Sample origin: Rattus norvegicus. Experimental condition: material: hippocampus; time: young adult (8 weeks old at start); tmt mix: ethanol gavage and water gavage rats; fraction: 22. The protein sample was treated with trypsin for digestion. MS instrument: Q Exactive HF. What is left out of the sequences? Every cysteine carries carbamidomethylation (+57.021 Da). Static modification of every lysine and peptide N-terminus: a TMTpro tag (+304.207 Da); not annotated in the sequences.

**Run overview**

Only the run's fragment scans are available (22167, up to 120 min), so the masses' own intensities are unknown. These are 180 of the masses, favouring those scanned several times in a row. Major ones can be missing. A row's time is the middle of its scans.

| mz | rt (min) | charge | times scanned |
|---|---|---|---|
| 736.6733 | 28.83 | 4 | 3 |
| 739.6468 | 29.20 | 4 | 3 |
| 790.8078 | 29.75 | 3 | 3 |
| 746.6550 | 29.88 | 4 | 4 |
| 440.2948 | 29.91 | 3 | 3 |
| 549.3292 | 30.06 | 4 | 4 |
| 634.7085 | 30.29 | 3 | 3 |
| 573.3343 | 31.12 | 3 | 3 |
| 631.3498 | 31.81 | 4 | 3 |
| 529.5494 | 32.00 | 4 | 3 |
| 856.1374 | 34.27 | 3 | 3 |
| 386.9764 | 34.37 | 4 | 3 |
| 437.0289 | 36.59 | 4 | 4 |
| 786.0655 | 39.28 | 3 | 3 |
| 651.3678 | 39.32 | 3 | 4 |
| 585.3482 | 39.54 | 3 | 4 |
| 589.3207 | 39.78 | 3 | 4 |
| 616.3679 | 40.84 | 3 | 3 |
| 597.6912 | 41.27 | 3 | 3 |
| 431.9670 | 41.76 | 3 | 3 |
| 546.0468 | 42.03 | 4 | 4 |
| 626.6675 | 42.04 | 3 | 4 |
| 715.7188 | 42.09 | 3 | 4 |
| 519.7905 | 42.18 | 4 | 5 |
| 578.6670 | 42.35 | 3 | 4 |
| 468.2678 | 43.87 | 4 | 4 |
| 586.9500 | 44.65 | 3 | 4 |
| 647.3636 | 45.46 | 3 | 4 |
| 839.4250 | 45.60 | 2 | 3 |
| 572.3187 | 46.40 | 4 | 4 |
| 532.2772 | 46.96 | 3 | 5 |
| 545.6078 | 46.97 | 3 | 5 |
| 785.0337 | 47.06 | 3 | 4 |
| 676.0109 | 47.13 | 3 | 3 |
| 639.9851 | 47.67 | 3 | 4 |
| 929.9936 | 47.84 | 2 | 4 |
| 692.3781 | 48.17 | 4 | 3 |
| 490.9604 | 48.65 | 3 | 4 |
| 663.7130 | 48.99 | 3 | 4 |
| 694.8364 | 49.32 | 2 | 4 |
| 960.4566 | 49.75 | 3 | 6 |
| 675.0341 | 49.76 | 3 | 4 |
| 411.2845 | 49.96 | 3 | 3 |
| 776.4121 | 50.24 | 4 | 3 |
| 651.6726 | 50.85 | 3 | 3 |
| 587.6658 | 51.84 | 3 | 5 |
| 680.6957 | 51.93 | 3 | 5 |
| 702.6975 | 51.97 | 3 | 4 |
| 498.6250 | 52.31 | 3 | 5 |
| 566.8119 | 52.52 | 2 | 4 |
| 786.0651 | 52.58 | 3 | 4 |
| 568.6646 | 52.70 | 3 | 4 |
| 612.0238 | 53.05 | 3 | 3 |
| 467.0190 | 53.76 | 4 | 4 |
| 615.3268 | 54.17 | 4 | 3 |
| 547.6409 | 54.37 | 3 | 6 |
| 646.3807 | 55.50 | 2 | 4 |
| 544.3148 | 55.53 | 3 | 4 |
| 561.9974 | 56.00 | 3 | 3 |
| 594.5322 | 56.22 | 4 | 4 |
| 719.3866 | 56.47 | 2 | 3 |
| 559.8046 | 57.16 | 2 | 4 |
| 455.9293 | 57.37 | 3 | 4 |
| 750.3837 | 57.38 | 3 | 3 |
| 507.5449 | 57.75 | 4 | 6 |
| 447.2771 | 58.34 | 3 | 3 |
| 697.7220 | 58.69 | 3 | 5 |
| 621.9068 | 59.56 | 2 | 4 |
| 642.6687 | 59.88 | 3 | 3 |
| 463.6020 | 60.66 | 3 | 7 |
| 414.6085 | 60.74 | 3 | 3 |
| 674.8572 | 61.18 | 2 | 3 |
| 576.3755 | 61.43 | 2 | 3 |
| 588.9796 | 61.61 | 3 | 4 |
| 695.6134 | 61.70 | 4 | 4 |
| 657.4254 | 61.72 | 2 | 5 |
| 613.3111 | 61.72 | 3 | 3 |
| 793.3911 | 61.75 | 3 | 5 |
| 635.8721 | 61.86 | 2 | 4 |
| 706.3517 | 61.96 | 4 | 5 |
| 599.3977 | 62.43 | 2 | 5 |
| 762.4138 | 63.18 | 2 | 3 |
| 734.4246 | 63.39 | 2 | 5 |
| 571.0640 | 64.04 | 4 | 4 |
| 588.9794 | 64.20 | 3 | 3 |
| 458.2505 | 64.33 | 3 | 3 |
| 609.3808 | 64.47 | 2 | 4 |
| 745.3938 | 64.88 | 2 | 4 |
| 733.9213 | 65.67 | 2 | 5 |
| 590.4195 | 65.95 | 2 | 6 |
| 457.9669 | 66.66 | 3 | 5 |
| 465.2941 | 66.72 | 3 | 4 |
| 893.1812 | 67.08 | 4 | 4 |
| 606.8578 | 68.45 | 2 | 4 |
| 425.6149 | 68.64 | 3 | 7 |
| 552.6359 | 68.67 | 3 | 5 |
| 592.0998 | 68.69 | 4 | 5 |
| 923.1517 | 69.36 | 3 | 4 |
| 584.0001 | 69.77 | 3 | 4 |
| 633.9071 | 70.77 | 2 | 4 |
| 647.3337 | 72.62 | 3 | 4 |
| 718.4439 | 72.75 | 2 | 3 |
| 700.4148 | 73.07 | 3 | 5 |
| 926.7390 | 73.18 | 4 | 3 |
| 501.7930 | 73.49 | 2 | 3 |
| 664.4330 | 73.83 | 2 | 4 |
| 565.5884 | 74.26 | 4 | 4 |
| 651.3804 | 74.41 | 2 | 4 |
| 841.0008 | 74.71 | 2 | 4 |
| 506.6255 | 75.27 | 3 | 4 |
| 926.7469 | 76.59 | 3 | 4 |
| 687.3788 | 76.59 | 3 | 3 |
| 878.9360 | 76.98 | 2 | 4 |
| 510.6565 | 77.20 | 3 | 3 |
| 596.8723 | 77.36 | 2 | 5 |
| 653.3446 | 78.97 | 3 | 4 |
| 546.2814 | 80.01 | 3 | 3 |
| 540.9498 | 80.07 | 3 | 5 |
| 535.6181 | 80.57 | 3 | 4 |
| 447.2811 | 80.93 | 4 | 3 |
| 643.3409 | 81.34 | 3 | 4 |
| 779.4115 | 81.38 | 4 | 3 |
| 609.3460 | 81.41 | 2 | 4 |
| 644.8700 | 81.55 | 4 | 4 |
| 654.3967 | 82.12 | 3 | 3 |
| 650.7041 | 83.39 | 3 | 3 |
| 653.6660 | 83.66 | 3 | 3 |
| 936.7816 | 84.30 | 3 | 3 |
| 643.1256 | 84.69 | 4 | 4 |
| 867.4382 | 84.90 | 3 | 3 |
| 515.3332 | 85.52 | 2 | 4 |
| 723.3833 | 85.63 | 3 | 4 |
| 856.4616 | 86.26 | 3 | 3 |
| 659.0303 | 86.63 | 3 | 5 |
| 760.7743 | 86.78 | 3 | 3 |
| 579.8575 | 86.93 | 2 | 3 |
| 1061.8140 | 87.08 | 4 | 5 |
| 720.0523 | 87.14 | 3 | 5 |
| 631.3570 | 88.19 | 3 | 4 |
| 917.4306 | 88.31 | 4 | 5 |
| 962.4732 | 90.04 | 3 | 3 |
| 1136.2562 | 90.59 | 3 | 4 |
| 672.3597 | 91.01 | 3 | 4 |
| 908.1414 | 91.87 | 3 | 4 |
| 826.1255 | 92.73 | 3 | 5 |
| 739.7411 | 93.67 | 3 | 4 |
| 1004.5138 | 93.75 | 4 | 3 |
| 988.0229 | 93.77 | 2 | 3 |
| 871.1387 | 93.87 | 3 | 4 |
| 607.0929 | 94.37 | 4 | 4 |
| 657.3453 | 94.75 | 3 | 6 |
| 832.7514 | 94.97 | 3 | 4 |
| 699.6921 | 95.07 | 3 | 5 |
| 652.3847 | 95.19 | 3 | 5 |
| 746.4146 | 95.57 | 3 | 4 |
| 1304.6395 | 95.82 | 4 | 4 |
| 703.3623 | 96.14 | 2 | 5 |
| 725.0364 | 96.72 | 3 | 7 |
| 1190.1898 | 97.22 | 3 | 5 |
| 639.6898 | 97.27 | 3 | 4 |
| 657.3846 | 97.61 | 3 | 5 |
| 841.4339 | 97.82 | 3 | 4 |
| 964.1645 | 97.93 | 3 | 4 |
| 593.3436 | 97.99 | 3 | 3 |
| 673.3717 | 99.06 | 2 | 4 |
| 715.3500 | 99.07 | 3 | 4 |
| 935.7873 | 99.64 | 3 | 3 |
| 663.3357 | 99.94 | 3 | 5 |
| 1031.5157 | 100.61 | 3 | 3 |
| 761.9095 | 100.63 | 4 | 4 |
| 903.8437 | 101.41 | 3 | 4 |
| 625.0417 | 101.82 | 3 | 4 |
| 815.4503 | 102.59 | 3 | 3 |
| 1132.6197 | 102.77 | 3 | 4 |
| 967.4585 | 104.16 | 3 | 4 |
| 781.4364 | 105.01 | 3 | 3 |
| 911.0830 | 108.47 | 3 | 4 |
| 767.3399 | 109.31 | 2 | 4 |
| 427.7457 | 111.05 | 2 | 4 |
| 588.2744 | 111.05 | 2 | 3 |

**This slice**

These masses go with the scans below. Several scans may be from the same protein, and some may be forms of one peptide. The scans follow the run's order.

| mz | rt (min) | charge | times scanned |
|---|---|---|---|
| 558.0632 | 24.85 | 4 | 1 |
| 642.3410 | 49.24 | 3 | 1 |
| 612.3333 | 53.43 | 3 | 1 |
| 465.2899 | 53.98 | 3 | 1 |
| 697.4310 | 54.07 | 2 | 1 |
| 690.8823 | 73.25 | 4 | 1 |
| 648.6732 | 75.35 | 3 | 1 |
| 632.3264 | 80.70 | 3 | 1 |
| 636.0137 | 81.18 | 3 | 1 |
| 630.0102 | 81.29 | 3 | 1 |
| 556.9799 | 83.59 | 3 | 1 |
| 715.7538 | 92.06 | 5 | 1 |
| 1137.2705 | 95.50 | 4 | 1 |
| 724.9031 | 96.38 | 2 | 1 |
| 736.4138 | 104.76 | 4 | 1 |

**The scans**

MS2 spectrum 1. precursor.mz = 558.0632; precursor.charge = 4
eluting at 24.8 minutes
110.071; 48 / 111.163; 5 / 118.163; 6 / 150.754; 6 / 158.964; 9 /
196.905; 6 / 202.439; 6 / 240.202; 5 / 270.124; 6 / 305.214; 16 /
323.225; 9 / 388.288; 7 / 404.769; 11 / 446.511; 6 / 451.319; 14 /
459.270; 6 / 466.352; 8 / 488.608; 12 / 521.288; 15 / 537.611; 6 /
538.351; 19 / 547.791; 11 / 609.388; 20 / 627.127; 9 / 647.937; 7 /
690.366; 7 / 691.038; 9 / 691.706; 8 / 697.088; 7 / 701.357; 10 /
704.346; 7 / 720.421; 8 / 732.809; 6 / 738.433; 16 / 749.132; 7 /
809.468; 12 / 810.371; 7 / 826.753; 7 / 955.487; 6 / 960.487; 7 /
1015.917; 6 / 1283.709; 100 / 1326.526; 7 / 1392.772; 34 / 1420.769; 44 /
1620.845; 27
Peak labels: 451.32 = y1 +K, 538.35 = y2 +S, 609.39 = y3 +A, 738.43 = y4 +E, 809.47 = y5 +A, 521.29 = b2 +SE, 1283.71 = b7, 1420.77 = b8 +H, 1620.85 = b10 +AE, 720.42 = y4-H2O, 1392.77 = a8, 110.07 = imm(H), 305.21 = tag ion
Candidate sequences:
1. SETGKGDHAEASK, probability 99%
Protein: APC membrane recruitment protein 2 (Amer2, A0A0G2JWK6)

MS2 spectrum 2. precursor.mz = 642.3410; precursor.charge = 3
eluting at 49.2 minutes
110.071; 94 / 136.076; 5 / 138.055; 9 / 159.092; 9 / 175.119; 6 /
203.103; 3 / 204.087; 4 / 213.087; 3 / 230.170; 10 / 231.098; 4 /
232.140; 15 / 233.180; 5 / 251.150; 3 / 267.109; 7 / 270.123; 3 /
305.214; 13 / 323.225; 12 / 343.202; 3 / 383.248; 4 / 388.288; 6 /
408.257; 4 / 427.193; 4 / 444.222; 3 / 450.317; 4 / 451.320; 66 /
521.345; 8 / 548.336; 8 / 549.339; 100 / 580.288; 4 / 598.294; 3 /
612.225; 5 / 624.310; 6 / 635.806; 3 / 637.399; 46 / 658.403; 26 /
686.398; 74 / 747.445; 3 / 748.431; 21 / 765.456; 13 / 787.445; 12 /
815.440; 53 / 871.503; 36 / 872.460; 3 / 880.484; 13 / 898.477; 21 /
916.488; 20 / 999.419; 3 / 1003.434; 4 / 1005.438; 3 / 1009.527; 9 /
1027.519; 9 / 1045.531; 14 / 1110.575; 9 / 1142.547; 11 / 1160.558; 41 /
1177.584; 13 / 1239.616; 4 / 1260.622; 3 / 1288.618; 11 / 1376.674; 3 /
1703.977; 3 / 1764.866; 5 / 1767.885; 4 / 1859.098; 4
Peak labels: 451.32 = y1 +K, 637.40 = y2 +W, 765.46 = y3 +Q, 880.48 = y4 +D, 1009.53 = y5 +E, 1110.58 = y6 +T, 1239.62 = y7 +E, 1376.67 = y8 +H, 549.34 = b2 +ML, 686.40 = b3 +H, 815.44 = b4 +E, 916.49 = b5 +T, 1045.53 = b6 +E, 1160.56 = b7 +D, 1288.62 = b8 +Q, 747.45 = y3-H2O, 748.43 = y3-NH3, 898.48 = b5-H2O, 1027.52 = b6-H2O, 1142.55 = b7-H2O, 635.81 = b8-H2O++, 408.26 = a1, 521.35 = a2, 658.40 = a3, 787.45 = a4, 1260.62 = a8, 203.10 = int(ET-CO), 213.09 = int(ET-H2O), 231.10 = int(ET), 251.15 = int(LH), 267.11 = int(HE), 110.07 = imm(H), 159.09 = imm(W), 305.21 = tag ion
Candidate sequences:
1. MLHETEDQWK, probability 99%
Protein: CD48 antigen (Cd48, P10252)

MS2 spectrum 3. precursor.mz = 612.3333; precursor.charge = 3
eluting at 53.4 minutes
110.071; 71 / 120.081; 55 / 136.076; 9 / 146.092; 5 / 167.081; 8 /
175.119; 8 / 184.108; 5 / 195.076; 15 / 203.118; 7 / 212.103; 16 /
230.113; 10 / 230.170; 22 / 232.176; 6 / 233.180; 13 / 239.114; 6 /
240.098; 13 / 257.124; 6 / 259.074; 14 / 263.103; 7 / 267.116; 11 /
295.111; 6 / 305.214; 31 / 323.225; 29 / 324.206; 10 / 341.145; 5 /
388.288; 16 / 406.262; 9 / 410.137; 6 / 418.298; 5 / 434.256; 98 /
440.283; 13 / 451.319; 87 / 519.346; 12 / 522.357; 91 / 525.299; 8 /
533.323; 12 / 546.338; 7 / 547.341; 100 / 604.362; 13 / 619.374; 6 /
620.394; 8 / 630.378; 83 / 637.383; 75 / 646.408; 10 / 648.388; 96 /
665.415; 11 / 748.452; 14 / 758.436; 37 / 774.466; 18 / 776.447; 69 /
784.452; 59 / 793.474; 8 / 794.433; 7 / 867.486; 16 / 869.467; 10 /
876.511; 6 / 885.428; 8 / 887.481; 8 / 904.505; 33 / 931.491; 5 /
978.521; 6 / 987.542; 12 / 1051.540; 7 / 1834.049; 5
Peak labels: 451.32 = y1 +K, 522.36 = y2 +A, 637.38 = y3 +D, 784.45 = y4 +F, 931.49 = y5 +M(+15.99), 434.26 = b1 +E, 547.34 = b2 +L, 648.39 = b3 +T, 776.45 = b4 +Q, 904.51 = b5 +Q, 1051.54 = b6 +M(+15.99), 619.37 = y3-H2O, 867.49 = y5-CH4SO, 630.38 = b3-H2O, 758.44 = b4-H2O, 887.48 = b5-NH3, 987.54 = b6-CH4SO, 406.26 = a1, 519.35 = a2, 620.39 = a3, 748.45 = a4, 876.51 = a5, 212.10 = int(TQ-H2O), 230.11 = int(TQ), 257.12 = int(QQ), 263.10 = int(FD), 267.12 = int(M(+15.99)F-CO), 295.11 = int(M(+15.99)F), 410.14 = int(M(+15.99)FD), 120.08 = imm(F), 305.21 = tag ion
Candidate sequences:
1. ELTQQM(+15.99)FDAK, probability 99%
Protein: Tubulin beta-4B chain (Tubb4b, Q6P9T8) (or a close relative)

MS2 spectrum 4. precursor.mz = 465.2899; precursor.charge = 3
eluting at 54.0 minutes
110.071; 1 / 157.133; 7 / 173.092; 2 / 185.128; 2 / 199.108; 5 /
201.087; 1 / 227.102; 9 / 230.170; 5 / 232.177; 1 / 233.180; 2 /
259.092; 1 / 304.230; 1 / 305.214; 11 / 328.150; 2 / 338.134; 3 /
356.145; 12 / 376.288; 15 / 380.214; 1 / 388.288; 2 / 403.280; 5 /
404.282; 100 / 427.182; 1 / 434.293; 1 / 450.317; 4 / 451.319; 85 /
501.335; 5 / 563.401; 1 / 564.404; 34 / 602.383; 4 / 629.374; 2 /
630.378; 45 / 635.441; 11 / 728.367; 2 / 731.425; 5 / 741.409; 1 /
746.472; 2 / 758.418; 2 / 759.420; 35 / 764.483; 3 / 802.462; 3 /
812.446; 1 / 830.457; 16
Peak labels: 451.32 = y1 +K, 564.40 = y2 +L, 635.44 = y3 +A, 764.48 = y4 +E, 404.28 = b1 +V, 501.34 = b2 +P, 630.38 = b3 +E, 759.42 = b4 +E, 830.46 = b5 +A, 434.29 = y1-NH3, 746.47 = y4-H2O, 741.41 = b4-H2O, 812.45 = b5-H2O, 376.29 = a1, 602.38 = a3, 731.43 = a4, 802.46 = a5, 157.13 = int(AL-CO), 173.09 = int(EA-CO), 185.13 = int(AL), 199.11 = int(PE-CO), 201.09 = int(EA), 227.10 = int(PE), 259.09 = int(EE), 338.13 = int(PEE-H2O), 356.15 = int(PEE), 427.18 = int(PEEA), 305.21 = tag ion
Candidate sequences:
1. VPEEALK, probability 99%
Protein: Centrosomal protein 170 (Cep170, A0A0G2K315)

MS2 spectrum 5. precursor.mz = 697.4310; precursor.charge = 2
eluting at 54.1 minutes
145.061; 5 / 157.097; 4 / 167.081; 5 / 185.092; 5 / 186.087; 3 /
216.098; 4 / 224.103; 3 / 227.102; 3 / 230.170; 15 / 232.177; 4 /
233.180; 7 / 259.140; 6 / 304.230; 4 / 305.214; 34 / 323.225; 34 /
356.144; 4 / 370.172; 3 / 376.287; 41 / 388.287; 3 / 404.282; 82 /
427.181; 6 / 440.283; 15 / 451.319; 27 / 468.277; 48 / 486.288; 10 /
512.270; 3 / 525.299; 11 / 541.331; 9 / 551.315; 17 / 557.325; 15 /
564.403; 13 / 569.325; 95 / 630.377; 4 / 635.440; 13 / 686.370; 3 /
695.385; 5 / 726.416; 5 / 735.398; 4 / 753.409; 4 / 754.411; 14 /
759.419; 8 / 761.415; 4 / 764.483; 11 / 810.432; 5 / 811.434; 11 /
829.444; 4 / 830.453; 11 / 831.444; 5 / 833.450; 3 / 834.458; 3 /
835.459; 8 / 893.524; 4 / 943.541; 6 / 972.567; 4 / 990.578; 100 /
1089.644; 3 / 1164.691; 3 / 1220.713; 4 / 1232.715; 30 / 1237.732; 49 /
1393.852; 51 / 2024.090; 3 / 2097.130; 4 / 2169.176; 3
The same neutral mass as scan 4, in a different charge state and at about the same time. The peaks in common include that scan's b1, b3, b4, b5, y1, y2, y3 and y4.
Peak labels: 451.32 = y1 +K, 564.40 = y2 +L, 635.44 = y3 +A, 764.48 = y4 +E, 893.52 = y5 +E, 990.58 = y6 +P, 404.28 = b1 +V, 630.38 = b3 +PE, 759.42 = b4 +E, 830.45 = b5 +A, 943.54 = b6 +L, 972.57 = y6-H2O, 376.29 = a1, 1393.85 = p, 356.14 = int(PEE), 427.18 = int(PEEA), 305.21 = tag ion
Candidate sequences:
1. VPEEALK, probability 99%
Protein: Centrosomal protein 170 (Cep170, A0A0G2K315)

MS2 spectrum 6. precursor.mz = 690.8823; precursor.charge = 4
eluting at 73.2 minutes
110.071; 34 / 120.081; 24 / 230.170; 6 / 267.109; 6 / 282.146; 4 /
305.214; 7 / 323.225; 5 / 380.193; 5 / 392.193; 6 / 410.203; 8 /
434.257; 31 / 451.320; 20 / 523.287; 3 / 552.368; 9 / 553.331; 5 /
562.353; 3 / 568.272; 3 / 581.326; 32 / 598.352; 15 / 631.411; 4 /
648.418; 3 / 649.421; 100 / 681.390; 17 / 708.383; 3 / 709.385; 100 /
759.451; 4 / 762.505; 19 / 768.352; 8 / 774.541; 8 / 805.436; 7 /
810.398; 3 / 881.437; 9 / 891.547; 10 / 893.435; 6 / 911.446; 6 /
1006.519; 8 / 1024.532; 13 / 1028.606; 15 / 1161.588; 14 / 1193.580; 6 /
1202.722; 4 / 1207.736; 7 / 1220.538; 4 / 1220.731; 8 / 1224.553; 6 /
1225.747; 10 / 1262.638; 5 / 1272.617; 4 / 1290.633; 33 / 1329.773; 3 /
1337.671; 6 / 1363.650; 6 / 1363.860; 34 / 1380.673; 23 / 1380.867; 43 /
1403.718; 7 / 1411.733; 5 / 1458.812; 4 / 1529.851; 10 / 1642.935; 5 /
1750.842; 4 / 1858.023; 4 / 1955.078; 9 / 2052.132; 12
Peak labels: 451.32 = y1 +K, 552.37 = y2 +T, 649.42 = y3 +P, 762.51 = y4 +I, 891.55 = y5 +E, 1028.61 = y6 +H, 1329.77 = y9 +STI, 1458.81 = y10 +E, 1529.85 = y11 +A, 1642.94 = y12 +I, 1858.02 = y14 +SQ, 1955.08 = y15 +P, 2052.13 = y16 +P, 434.26 = b1 +E, 581.33 = b2 +F, 709.39 = b3 +Q, 631.41 = y3-H2O, 553.33 = a2, 681.39 = a3, 267.11 = int(HE), 282.15 = int(PPS), 380.19 = int(IHE), 410.20 = int(QPPS), 523.29 = int(PPSQI), 110.07 = imm(H), 120.08 = imm(F), 305.21 = tag ion
Candidate sequences:
1. EFQPPSQIAESTIHEIPTK, probability 99%
Protein: Centrosomal protein 170 (Cep170, A0A0G2K315)

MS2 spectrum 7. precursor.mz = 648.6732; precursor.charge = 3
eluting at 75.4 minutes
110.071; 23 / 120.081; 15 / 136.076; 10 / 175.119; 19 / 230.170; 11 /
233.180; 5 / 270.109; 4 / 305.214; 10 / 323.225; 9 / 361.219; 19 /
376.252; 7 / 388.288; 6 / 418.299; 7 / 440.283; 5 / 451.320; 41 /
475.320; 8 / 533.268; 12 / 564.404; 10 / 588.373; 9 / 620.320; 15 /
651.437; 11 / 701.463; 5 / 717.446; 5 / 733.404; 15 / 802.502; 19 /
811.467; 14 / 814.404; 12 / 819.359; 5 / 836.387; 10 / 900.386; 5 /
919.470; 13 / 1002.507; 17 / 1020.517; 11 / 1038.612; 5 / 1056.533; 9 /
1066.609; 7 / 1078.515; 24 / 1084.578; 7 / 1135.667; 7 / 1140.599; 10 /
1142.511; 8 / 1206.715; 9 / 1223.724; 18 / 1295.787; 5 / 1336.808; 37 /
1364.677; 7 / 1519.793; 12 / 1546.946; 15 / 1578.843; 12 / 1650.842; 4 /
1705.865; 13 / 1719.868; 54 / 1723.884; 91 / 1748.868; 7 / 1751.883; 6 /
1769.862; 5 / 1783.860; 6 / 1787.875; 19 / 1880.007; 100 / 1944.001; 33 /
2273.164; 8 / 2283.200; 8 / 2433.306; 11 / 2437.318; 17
Peak labels: 175.12 = y1 +R, 361.22 = y3 +SV, 900.39 = y8, 1142.51 = y10 +LE, 376.25 = b1 +A, 475.32 = b2 +V, 802.50 = b5 +LVD, 836.39 = y8-CH4SO, 1078.52 = y10-CH4SO, 1519.79 = b12-CH4SO, 1751.88 = b14-H2O, 1944.00 = p, 305.21 = tag ion
Candidate sequences:
1. AVLVDLEPGTM(+15.99)DSVR plus a sodium ion in place of a proton (+21.982 Da), site not determined, probability 20%
2. AVLVDLEP(+15.99)GTMDSVR and a sodium ion in place of a proton (+21.982 Da), position not fixed by the fragments, probability 15%
3. something else, probability 65%
Same sequence; the site is what is uncertain.
Protein: Tubulin beta-4B chain (Tubb4b, Q6P9T8), if the peptide is right

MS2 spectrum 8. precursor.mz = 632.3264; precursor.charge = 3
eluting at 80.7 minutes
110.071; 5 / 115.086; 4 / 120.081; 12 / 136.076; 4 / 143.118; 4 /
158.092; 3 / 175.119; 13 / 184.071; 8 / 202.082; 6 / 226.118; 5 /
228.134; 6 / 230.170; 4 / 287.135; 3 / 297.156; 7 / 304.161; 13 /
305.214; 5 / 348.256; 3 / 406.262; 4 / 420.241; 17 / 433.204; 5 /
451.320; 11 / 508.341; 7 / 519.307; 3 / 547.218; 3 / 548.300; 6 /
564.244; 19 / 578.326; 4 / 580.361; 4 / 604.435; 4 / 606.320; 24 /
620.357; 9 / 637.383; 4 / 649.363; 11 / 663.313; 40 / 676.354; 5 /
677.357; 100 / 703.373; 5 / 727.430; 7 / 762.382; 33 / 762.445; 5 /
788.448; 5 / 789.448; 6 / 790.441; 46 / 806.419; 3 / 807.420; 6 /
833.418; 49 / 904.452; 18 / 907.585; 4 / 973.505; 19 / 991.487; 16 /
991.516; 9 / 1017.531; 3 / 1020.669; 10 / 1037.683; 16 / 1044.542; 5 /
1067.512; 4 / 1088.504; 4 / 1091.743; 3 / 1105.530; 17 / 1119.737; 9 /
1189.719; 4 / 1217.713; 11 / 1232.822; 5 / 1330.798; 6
Peak labels: 175.12 = y1 +R, 304.16 = y2 +E, 433.20 = y3 +E, 564.24 = y4 +M, 663.31 = y5 +V, 762.38 = y6 +V, 833.42 = y7 +A, 904.45 = y8 +A, 991.49 = y9 +S, 1105.53 = y10 +N, 420.24 = b1 +D, 606.32 = b2 +W, 677.36 = b3 +A, 790.44 = b4 +L, 991.52 = b6 +NS, 158.09 = y1-NH3, 287.14 = y2-NH3, 547.22 = y4-NH3, 1088.50 = y10-NH3, 973.51 = b6-H2O, 1044.54 = b7-H2O, 578.33 = a2, 649.36 = a3, 762.45 = a4, 184.07 = int(NS-H2O), 202.08 = int(NS), 228.13 = int(LN), 305.21 = tag ion
Candidate sequences:
1. DWALNSAAVVMEER, probability 99%
Protein: Centrosomal protein 170 (Cep170, A0A0G2K315)

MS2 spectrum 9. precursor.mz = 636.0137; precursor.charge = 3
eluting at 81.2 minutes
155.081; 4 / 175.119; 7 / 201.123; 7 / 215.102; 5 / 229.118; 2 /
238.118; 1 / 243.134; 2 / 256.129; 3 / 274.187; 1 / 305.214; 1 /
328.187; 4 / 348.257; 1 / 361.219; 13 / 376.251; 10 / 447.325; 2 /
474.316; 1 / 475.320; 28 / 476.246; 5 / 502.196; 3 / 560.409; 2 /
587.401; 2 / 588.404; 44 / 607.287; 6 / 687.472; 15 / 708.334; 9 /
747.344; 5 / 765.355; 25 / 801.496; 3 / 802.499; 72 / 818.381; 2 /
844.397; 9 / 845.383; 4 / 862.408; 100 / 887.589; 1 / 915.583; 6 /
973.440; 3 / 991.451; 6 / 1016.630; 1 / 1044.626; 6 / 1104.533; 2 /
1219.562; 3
Peak labels: 175.12 = y1 +R, 274.19 = y2 +V, 361.22 = y3 +S, 476.25 = y4 +D, 607.29 = y5 +M, 708.33 = y6 +T, 765.36 = y7 +G, 862.41 = y8 +P, 991.45 = y9 +E, 1104.53 = y10 +L, 1219.56 = y11 +D, 376.25 = b1 +A, 475.32 = b2 +V, 588.40 = b3 +L, 687.47 = b4 +V, 802.50 = b5 +D, 915.58 = b6 +L, 1044.63 = b7 +E, 747.34 = y7-H2O, 844.40 = y8-H2O, 845.38 = y8-NH3, 973.44 = y9-H2O, 348.26 = a1, 447.33 = a2, 560.41 = a3, 887.59 = a6, 1016.63 = a7, 155.08 = int(PG), 201.12 = int(DL-CO), 215.10 = int(VD), 229.12 = int(DL), 238.12 = int(PGT-H2O), 243.13 = int(LE), 256.13 = int(PGT), 328.19 = int(LVD), 502.20 = int(PGTMD), 305.21 = tag ion
Candidate sequences:
1. AVLVDLEPGTMDSVR, probability 99%
Protein: Tubulin beta-4B chain (Tubb4b, Q6P9T8)

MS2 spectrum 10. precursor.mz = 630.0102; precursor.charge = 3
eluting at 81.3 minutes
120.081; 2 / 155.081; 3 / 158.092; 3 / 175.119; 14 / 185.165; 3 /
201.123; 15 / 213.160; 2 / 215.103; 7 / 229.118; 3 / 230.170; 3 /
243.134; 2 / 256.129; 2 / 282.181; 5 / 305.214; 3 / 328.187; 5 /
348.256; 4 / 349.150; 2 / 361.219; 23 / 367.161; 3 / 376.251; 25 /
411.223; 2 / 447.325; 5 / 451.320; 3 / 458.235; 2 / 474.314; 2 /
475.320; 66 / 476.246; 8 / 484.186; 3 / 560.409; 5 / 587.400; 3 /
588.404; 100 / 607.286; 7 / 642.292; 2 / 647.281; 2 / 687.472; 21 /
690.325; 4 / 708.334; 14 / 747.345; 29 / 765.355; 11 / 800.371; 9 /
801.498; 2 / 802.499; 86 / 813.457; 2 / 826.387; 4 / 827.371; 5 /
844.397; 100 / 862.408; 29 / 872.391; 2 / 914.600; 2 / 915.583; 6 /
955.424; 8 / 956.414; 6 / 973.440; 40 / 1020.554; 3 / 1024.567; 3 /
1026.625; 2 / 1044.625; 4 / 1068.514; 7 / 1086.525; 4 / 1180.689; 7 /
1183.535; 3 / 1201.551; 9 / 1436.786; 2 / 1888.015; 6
Peak labels: 175.12 = y1 +R, 361.22 = y3 +SV, 476.25 = y4 +D, 607.29 = y5 +M, 690.33 = y6 +T(-18.01), 747.35 = y7 +G, 844.40 = y8 +P, 973.44 = y9 +E, 1086.53 = y10 +L, 1201.55 = y11 +D, 376.25 = b1 +A, 475.32 = b2 +V, 588.40 = b3 +L, 687.47 = b4 +V, 802.50 = b5 +D, 915.58 = b6 +L, 1044.63 = b7 +E, 158.09 = y1-NH3, 458.24 = y4-H2O, 826.39 = y8-H2O, 827.37 = y8-NH3, 955.42 = y9-H2O, 956.41 = y9-NH3, 1068.51 = y10-H2O, 1183.54 = y11-H2O, 1180.69 = b9-H2O, 348.26 = a1, 447.33 = a2, 560.41 = a3, 1888.02 = p, 155.08 = int(PG), 185.17 = int(VL-CO), 201.12 = int(DL-CO), 213.16 = int(VL), 215.10 = int(VD), 229.12 = int(DL), 243.13 = int(LE), 328.19 = int(LVD), 367.16 = int(EPGT(-18.01)), 484.19 = int(PGT(-18.01)MD), 305.21 = tag ion
Candidate sequences:
1. AVLVDLEPGT(-18.01)MDSVR, probability 35%
2. something else, probability 65%
Protein: Tubulin beta-4B chain (Tubb4b, Q6P9T8), if the peptide is right

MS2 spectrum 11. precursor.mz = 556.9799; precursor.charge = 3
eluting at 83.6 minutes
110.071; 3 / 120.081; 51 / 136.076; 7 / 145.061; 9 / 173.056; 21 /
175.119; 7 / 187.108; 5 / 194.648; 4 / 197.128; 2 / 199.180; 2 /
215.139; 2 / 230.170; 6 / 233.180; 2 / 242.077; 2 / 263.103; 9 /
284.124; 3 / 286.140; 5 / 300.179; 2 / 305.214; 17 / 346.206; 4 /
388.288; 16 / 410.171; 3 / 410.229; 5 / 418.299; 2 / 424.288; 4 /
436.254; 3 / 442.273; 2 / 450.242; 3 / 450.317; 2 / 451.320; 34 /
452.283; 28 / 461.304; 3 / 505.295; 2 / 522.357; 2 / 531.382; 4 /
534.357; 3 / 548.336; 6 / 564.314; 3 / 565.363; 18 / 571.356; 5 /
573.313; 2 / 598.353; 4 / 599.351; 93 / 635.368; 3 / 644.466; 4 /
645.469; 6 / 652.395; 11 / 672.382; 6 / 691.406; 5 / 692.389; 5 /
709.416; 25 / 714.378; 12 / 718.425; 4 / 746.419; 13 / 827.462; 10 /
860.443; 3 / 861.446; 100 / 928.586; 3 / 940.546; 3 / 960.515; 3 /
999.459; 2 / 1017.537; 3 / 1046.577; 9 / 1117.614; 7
Peak labels: 451.32 = y1 +K, 565.36 = y2 +N, 652.40 = y3 +S, 709.42 = y4 +G, 452.28 = b1 +F, 599.35 = b2 +F, 746.42 = b3 +F, 861.45 = b4 +D, 960.52 = b5 +V, 1017.54 = b6 +G, 548.34 = y2-NH3, 635.37 = y3-NH3, 691.41 = y4-H2O, 692.39 = y4-NH3, 346.21 = y4-H2O++, 424.29 = a1, 571.36 = a2, 718.43 = a3, 145.06 = int(GS), 263.10 = int(FD), 410.17 = int(FFD), 120.08 = imm(F), 305.21 = tag ion
Candidate sequences:
1. FFFDVGSNK, probability 99%
Protein: Transcriptional activator protein Pur-alpha (Fragments) (Pura, P86252)

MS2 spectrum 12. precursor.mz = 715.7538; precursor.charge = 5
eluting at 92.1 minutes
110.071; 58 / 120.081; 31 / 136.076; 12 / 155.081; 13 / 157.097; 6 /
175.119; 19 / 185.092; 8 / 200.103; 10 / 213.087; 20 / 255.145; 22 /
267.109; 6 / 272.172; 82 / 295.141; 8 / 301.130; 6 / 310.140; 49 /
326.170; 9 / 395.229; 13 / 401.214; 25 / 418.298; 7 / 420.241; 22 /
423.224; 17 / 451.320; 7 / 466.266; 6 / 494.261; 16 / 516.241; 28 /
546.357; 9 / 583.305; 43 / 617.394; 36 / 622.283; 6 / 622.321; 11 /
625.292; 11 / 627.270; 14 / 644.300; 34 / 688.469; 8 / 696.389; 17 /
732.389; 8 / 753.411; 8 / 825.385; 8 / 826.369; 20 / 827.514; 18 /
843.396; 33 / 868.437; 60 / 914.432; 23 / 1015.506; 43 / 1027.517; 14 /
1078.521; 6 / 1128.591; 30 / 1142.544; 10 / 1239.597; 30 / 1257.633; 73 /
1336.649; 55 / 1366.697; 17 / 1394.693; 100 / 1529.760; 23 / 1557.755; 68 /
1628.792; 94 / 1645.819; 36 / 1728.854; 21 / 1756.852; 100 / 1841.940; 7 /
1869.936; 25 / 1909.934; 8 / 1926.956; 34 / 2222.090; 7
Peak labels: 175.12 = y1 +R, 272.17 = y2 +P, 401.21 = y3 +E, 516.24 = y4 +D, 644.30 = y5 +Q, 843.40 = y7 +QA, 914.43 = y8 +A, 1027.52 = y9 +L, 1142.54 = y10 +D, 1239.60 = y11 +P, 1336.65 = y12 +P, 420.24 = b1 +D, 583.31 = b2 +Y, 696.39 = b3 +L, 753.41 = b4 +G, 868.44 = b5 +D, 1015.51 = b6 +F, 1128.59 = b7 +I, 1257.63 = b8 +E, 1394.69 = b9 +H, 1557.76 = b10 +Y, 1628.79 = b11 +A, 1756.85 = b12 +Q, 1869.94 = b13 +L, 1926.96 = b14 +G, 255.15 = y2-NH3, 627.27 = y5-NH3, 825.39 = y7-H2O, 826.37 = y7-NH3, 1909.93 = b14-NH3, 2222.09 = b17-NH3, 1366.70 = a9, 1529.76 = a10, 1728.85 = a12, 1841.94 = a13, 155.08 = int(GP), 157.10 = int(PS-CO), 185.09 = int(PS), 200.10 = int(AQ), 213.09 = int(PD), 267.11 = int(EH), 301.13 = int(HY), 310.14 = int(PPD), 326.17 = int(PDL), 423.22 = int(PPDL), 494.26 = int(PPDLA), 622.28 = int(PSQPPD), 622.32 = int(PPDLAQ), 110.07 = imm(H), 120.08 = imm(F), 136.08 = imm(Y)
Candidate sequences:
1. DYLGDFIEHYAQLGPSQPPDLAQAQDEPR, probability 99%
Protein: Transcriptional activator protein Pur-alpha (Fragments) (Pura, P86252)

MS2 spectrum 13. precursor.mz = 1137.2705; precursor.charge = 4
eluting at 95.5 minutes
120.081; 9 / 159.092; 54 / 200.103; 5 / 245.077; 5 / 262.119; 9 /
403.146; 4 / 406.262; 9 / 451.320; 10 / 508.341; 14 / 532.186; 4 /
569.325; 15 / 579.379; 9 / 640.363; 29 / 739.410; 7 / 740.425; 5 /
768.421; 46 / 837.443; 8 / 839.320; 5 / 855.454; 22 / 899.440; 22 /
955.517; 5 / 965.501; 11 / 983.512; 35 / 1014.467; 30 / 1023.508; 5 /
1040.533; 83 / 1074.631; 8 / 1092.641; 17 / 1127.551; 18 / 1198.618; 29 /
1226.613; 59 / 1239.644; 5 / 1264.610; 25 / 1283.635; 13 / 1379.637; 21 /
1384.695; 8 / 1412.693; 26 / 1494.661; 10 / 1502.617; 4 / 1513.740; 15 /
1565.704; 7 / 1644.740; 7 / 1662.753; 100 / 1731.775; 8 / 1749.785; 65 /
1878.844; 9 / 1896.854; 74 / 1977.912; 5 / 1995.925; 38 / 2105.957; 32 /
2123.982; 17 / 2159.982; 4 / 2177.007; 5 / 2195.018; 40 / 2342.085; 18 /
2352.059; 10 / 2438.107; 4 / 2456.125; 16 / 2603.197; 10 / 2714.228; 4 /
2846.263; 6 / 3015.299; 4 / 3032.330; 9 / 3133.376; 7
Peak labels: 451.32 = y1 +K, 508.34 = y2 +G, 579.38 = y3 +A, 739.41 = y4 +C, 899.44 = y5 +C, 1014.47 = y6 +D, 1127.55 = y7 +L, 1264.61 = y8 +H, 1379.64 = y9 +D, 1494.66 = y10 +D, 1565.70 = y11 +A, 1662.75 = y12 +P, 1749.79 = y13 +S, 1896.85 = y14 +F, 1995.93 = y15 +V, 2123.98 = y16 +Q, 2195.02 = y17 +A, 2342.09 = y18 +F, 2456.13 = y19 +N, 2603.20 = y20 +F, 406.26 = b1 +T, 569.33 = b2 +Y, 640.36 = b3 +A, 768.42 = b4 +Q, 855.45 = b5 +S, 983.51 = b6 +Q, 1040.53 = b7 +G, 1226.61 = b8 +W, 1412.69 = b9 +W, 1513.74 = b10 +T, 2352.06 = b17, 1644.74 = y12-H2O, 1731.78 = y13-H2O, 1878.84 = y14-H2O, 1977.91 = y15-H2O, 2105.96 = y16-H2O, 2177.01 = y17-H2O, 2438.11 = y19-H2O, 2714.23 = y21-H2O, 3015.30 = y24-H2O, 837.44 = b5-H2O, 965.50 = b6-H2O, 1023.51 = b7-NH3, 740.43 = a4, 955.52 = a6, 1198.62 = a8, 1384.70 = a9, 200.10 = int(AQ), 245.08 = int(ED), 262.12 = int(FN), 403.15 = int(TGED), 120.08 = imm(F), 159.09 = imm(W)
Candidate sequences:
1. TYAQSQGWWTGEDEFNFAQVFSPADDHLDCCAGK, probability 99%
Protein: Secernin-1 (Scrn1, Q6AY84)

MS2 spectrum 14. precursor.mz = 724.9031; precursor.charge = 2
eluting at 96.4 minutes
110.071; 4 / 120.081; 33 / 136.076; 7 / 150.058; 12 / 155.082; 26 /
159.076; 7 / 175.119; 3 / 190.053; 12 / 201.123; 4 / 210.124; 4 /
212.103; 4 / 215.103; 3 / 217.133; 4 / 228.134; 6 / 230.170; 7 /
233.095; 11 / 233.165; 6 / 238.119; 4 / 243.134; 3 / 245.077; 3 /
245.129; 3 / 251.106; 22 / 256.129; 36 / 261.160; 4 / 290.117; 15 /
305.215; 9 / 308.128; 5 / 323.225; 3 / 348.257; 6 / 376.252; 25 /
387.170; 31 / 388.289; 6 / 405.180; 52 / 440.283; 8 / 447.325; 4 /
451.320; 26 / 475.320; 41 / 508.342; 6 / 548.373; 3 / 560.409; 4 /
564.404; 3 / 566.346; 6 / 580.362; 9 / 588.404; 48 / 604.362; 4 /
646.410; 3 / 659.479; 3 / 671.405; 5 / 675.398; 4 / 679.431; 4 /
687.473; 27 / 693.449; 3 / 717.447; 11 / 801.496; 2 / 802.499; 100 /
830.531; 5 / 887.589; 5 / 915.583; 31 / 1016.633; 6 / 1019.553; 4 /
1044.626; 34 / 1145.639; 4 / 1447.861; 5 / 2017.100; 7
Against scan 9, this peptide measures about 457.23 Da lighter. The peaks in common include that scan's b1, b2, b3, b4, b5, b6 and b7. Shifted by that mass: scan 9's y5 to 150.06 (y1 here), y6 to 251.11 (y2 here), y7 to 308.13 (y3 here), y8 to 405.18 (y4 here).
Peak labels: 150.06 = y1 +M, 251.11 = y2 +T, 308.13 = y3 +G, 405.18 = y4 +P, 376.25 = b1 +A, 475.32 = b2 +V, 588.40 = b3 +L, 687.47 = b4 +V, 802.50 = b5 +D, 915.58 = b6 +L, 1044.63 = b7 +E, 233.10 = y2-H2O, 290.12 = y3-H2O, 387.17 = y4-H2O, 348.26 = a1, 447.33 = a2, 560.41 = a3, 659.48 = a4, 887.59 = a6, 1016.63 = a7, 155.08 = int(PG), 159.08 = int(GT), 215.10 = int(VD), 238.12 = int(PGT-H2O), 243.13 = int(LE), 256.13 = int(PGT), 305.22 = tag ion
Candidate sequences:
1. AVLVDLEPGTM, probability 99%
Protein: Tubulin beta-4B chain (Tubb4b, Q6P9T8)

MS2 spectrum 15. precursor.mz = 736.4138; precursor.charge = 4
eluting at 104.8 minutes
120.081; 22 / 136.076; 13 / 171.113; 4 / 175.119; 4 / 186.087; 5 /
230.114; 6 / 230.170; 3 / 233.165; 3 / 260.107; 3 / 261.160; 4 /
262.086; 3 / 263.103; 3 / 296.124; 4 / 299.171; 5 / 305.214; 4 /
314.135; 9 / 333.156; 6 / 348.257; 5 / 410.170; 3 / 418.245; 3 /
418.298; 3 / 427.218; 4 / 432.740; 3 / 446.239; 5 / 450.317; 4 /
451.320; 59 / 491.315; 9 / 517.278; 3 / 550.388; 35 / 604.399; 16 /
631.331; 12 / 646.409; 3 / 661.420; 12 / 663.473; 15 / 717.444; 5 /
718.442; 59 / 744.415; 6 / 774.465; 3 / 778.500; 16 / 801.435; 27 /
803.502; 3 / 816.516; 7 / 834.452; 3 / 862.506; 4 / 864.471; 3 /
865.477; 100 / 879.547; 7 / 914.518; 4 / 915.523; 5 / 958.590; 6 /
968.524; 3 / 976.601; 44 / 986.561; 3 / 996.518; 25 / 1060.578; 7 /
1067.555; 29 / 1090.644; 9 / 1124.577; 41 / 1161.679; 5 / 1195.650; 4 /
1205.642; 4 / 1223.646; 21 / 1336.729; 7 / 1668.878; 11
Peak labels: 451.32 = y1 +K, 550.39 = y2 +V, 663.47 = y3 +L, 778.50 = y4 +D, 879.55 = y5 +T, 976.60 = y6 +P, 1090.64 = y7 +N, 1161.68 = y8 +A, 491.32 = b2 +SV, 604.40 = b3 +I, 661.42 = b4 +G, 718.44 = b5 +G, 865.48 = b6 +M(+15.99), 996.52 = b7 +M, 1067.56 = b8 +A, 1124.58 = b9 +G, 1223.65 = b10 +V, 1336.73 = b11 +I, 1668.88 = b14 +GQF, 958.59 = y6-H2O, 1060.58 = b9-CH4SO, 1205.64 = b10-H2O, 968.52 = a7, 1195.65 = a10, 171.11 = int(IG), 186.09 = int(GQ), 233.17 = int(FL-CO), 260.11 = int(MAG), 261.16 = int(FL), 262.09 = int(GGM(+15.99)), 296.12 = int(PTD-H2O), 299.17 = int(IGQ), 314.14 = int(PTD), 333.16 = int(GQF), 427.22 = int(PTDL), 446.24 = int(IGQF), 120.08 = imm(F), 305.21 = tag ion
Candidate sequences:
1. SVIGGM(+15.99)MAGVIGQFLANPTDLVK, probability 98%
Protein: Mitochondrial uncoupling protein 4 (Slc25a27, Q9EPH5)

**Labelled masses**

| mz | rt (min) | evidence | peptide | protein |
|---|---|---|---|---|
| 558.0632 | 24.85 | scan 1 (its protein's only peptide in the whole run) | SETGKGDHAEASK | Amer2 (rests on one peptide) |
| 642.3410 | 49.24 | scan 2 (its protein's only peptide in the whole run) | MLHETEDQWK | Cd48 (rests on one peptide) |
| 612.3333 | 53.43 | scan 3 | ELTQQM(+15.99)FDAK | Tubb4b (or a close relative) |
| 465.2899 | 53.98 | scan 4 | VPEEALK | Cep170 |
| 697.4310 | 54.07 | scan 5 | VPEEALK | Cep170 |
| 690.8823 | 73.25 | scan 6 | EFQPPSQIAESTIHEIPTK | Cep170 |
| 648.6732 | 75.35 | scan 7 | AVLVDLEPGTM(+15.99)DSVR plus a sodium ion in place of a proton (+21.982 Da), site not determined (only a guess) | Tubb4b, if the peptide is right |
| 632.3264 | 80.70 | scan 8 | DWALNSAAVVMEER | Cep170 |
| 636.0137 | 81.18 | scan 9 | AVLVDLEPGTMDSVR | Tubb4b |
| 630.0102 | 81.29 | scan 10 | AVLVDLEPGT(-18.01)MDSVR (only a guess) | Tubb4b, if the peptide is right |
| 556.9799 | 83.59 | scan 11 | FFFDVGSNK | Pura |
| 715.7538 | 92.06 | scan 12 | DYLGDFIEHYAQLGPSQPPDLAQAQDEPR | Pura |
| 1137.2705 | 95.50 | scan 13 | TYAQSQGWWTGEDEFNFAQVFSPADDHLDCCAGK | Scrn1 |
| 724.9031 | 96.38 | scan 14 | AVLVDLEPGTM | Tubb4b |
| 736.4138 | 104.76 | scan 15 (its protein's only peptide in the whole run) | SVIGGM(+15.99)MAGVIGQFLANPTDLVK | Slc25a27 (rests on one peptide) |

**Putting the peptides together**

- Scans 3, 9 and 14: 3 peptides of Tubulin beta-4B chain (Tubb4b, Q6P9T8). These scans cover residues 63-77 and 288-297 of its 445 residues. 1 of the peptides could also come from a close relative. Scans 7 and 10 may belong here too.
- Scans 4, 5, 6 and 8: 3 peptides of Centrosomal protein 170 (Cep170, A0A0G2K315). These scans cover residues 105-111, 246-264 and 606-619 of its 1650 residues.
- Scans 11 and 12: 2 peptides of Transcriptional activator protein Pur-alpha (Fragments) (Pura, P86252). These scans cover residues 26-54 and 114-122 of its 138 residues.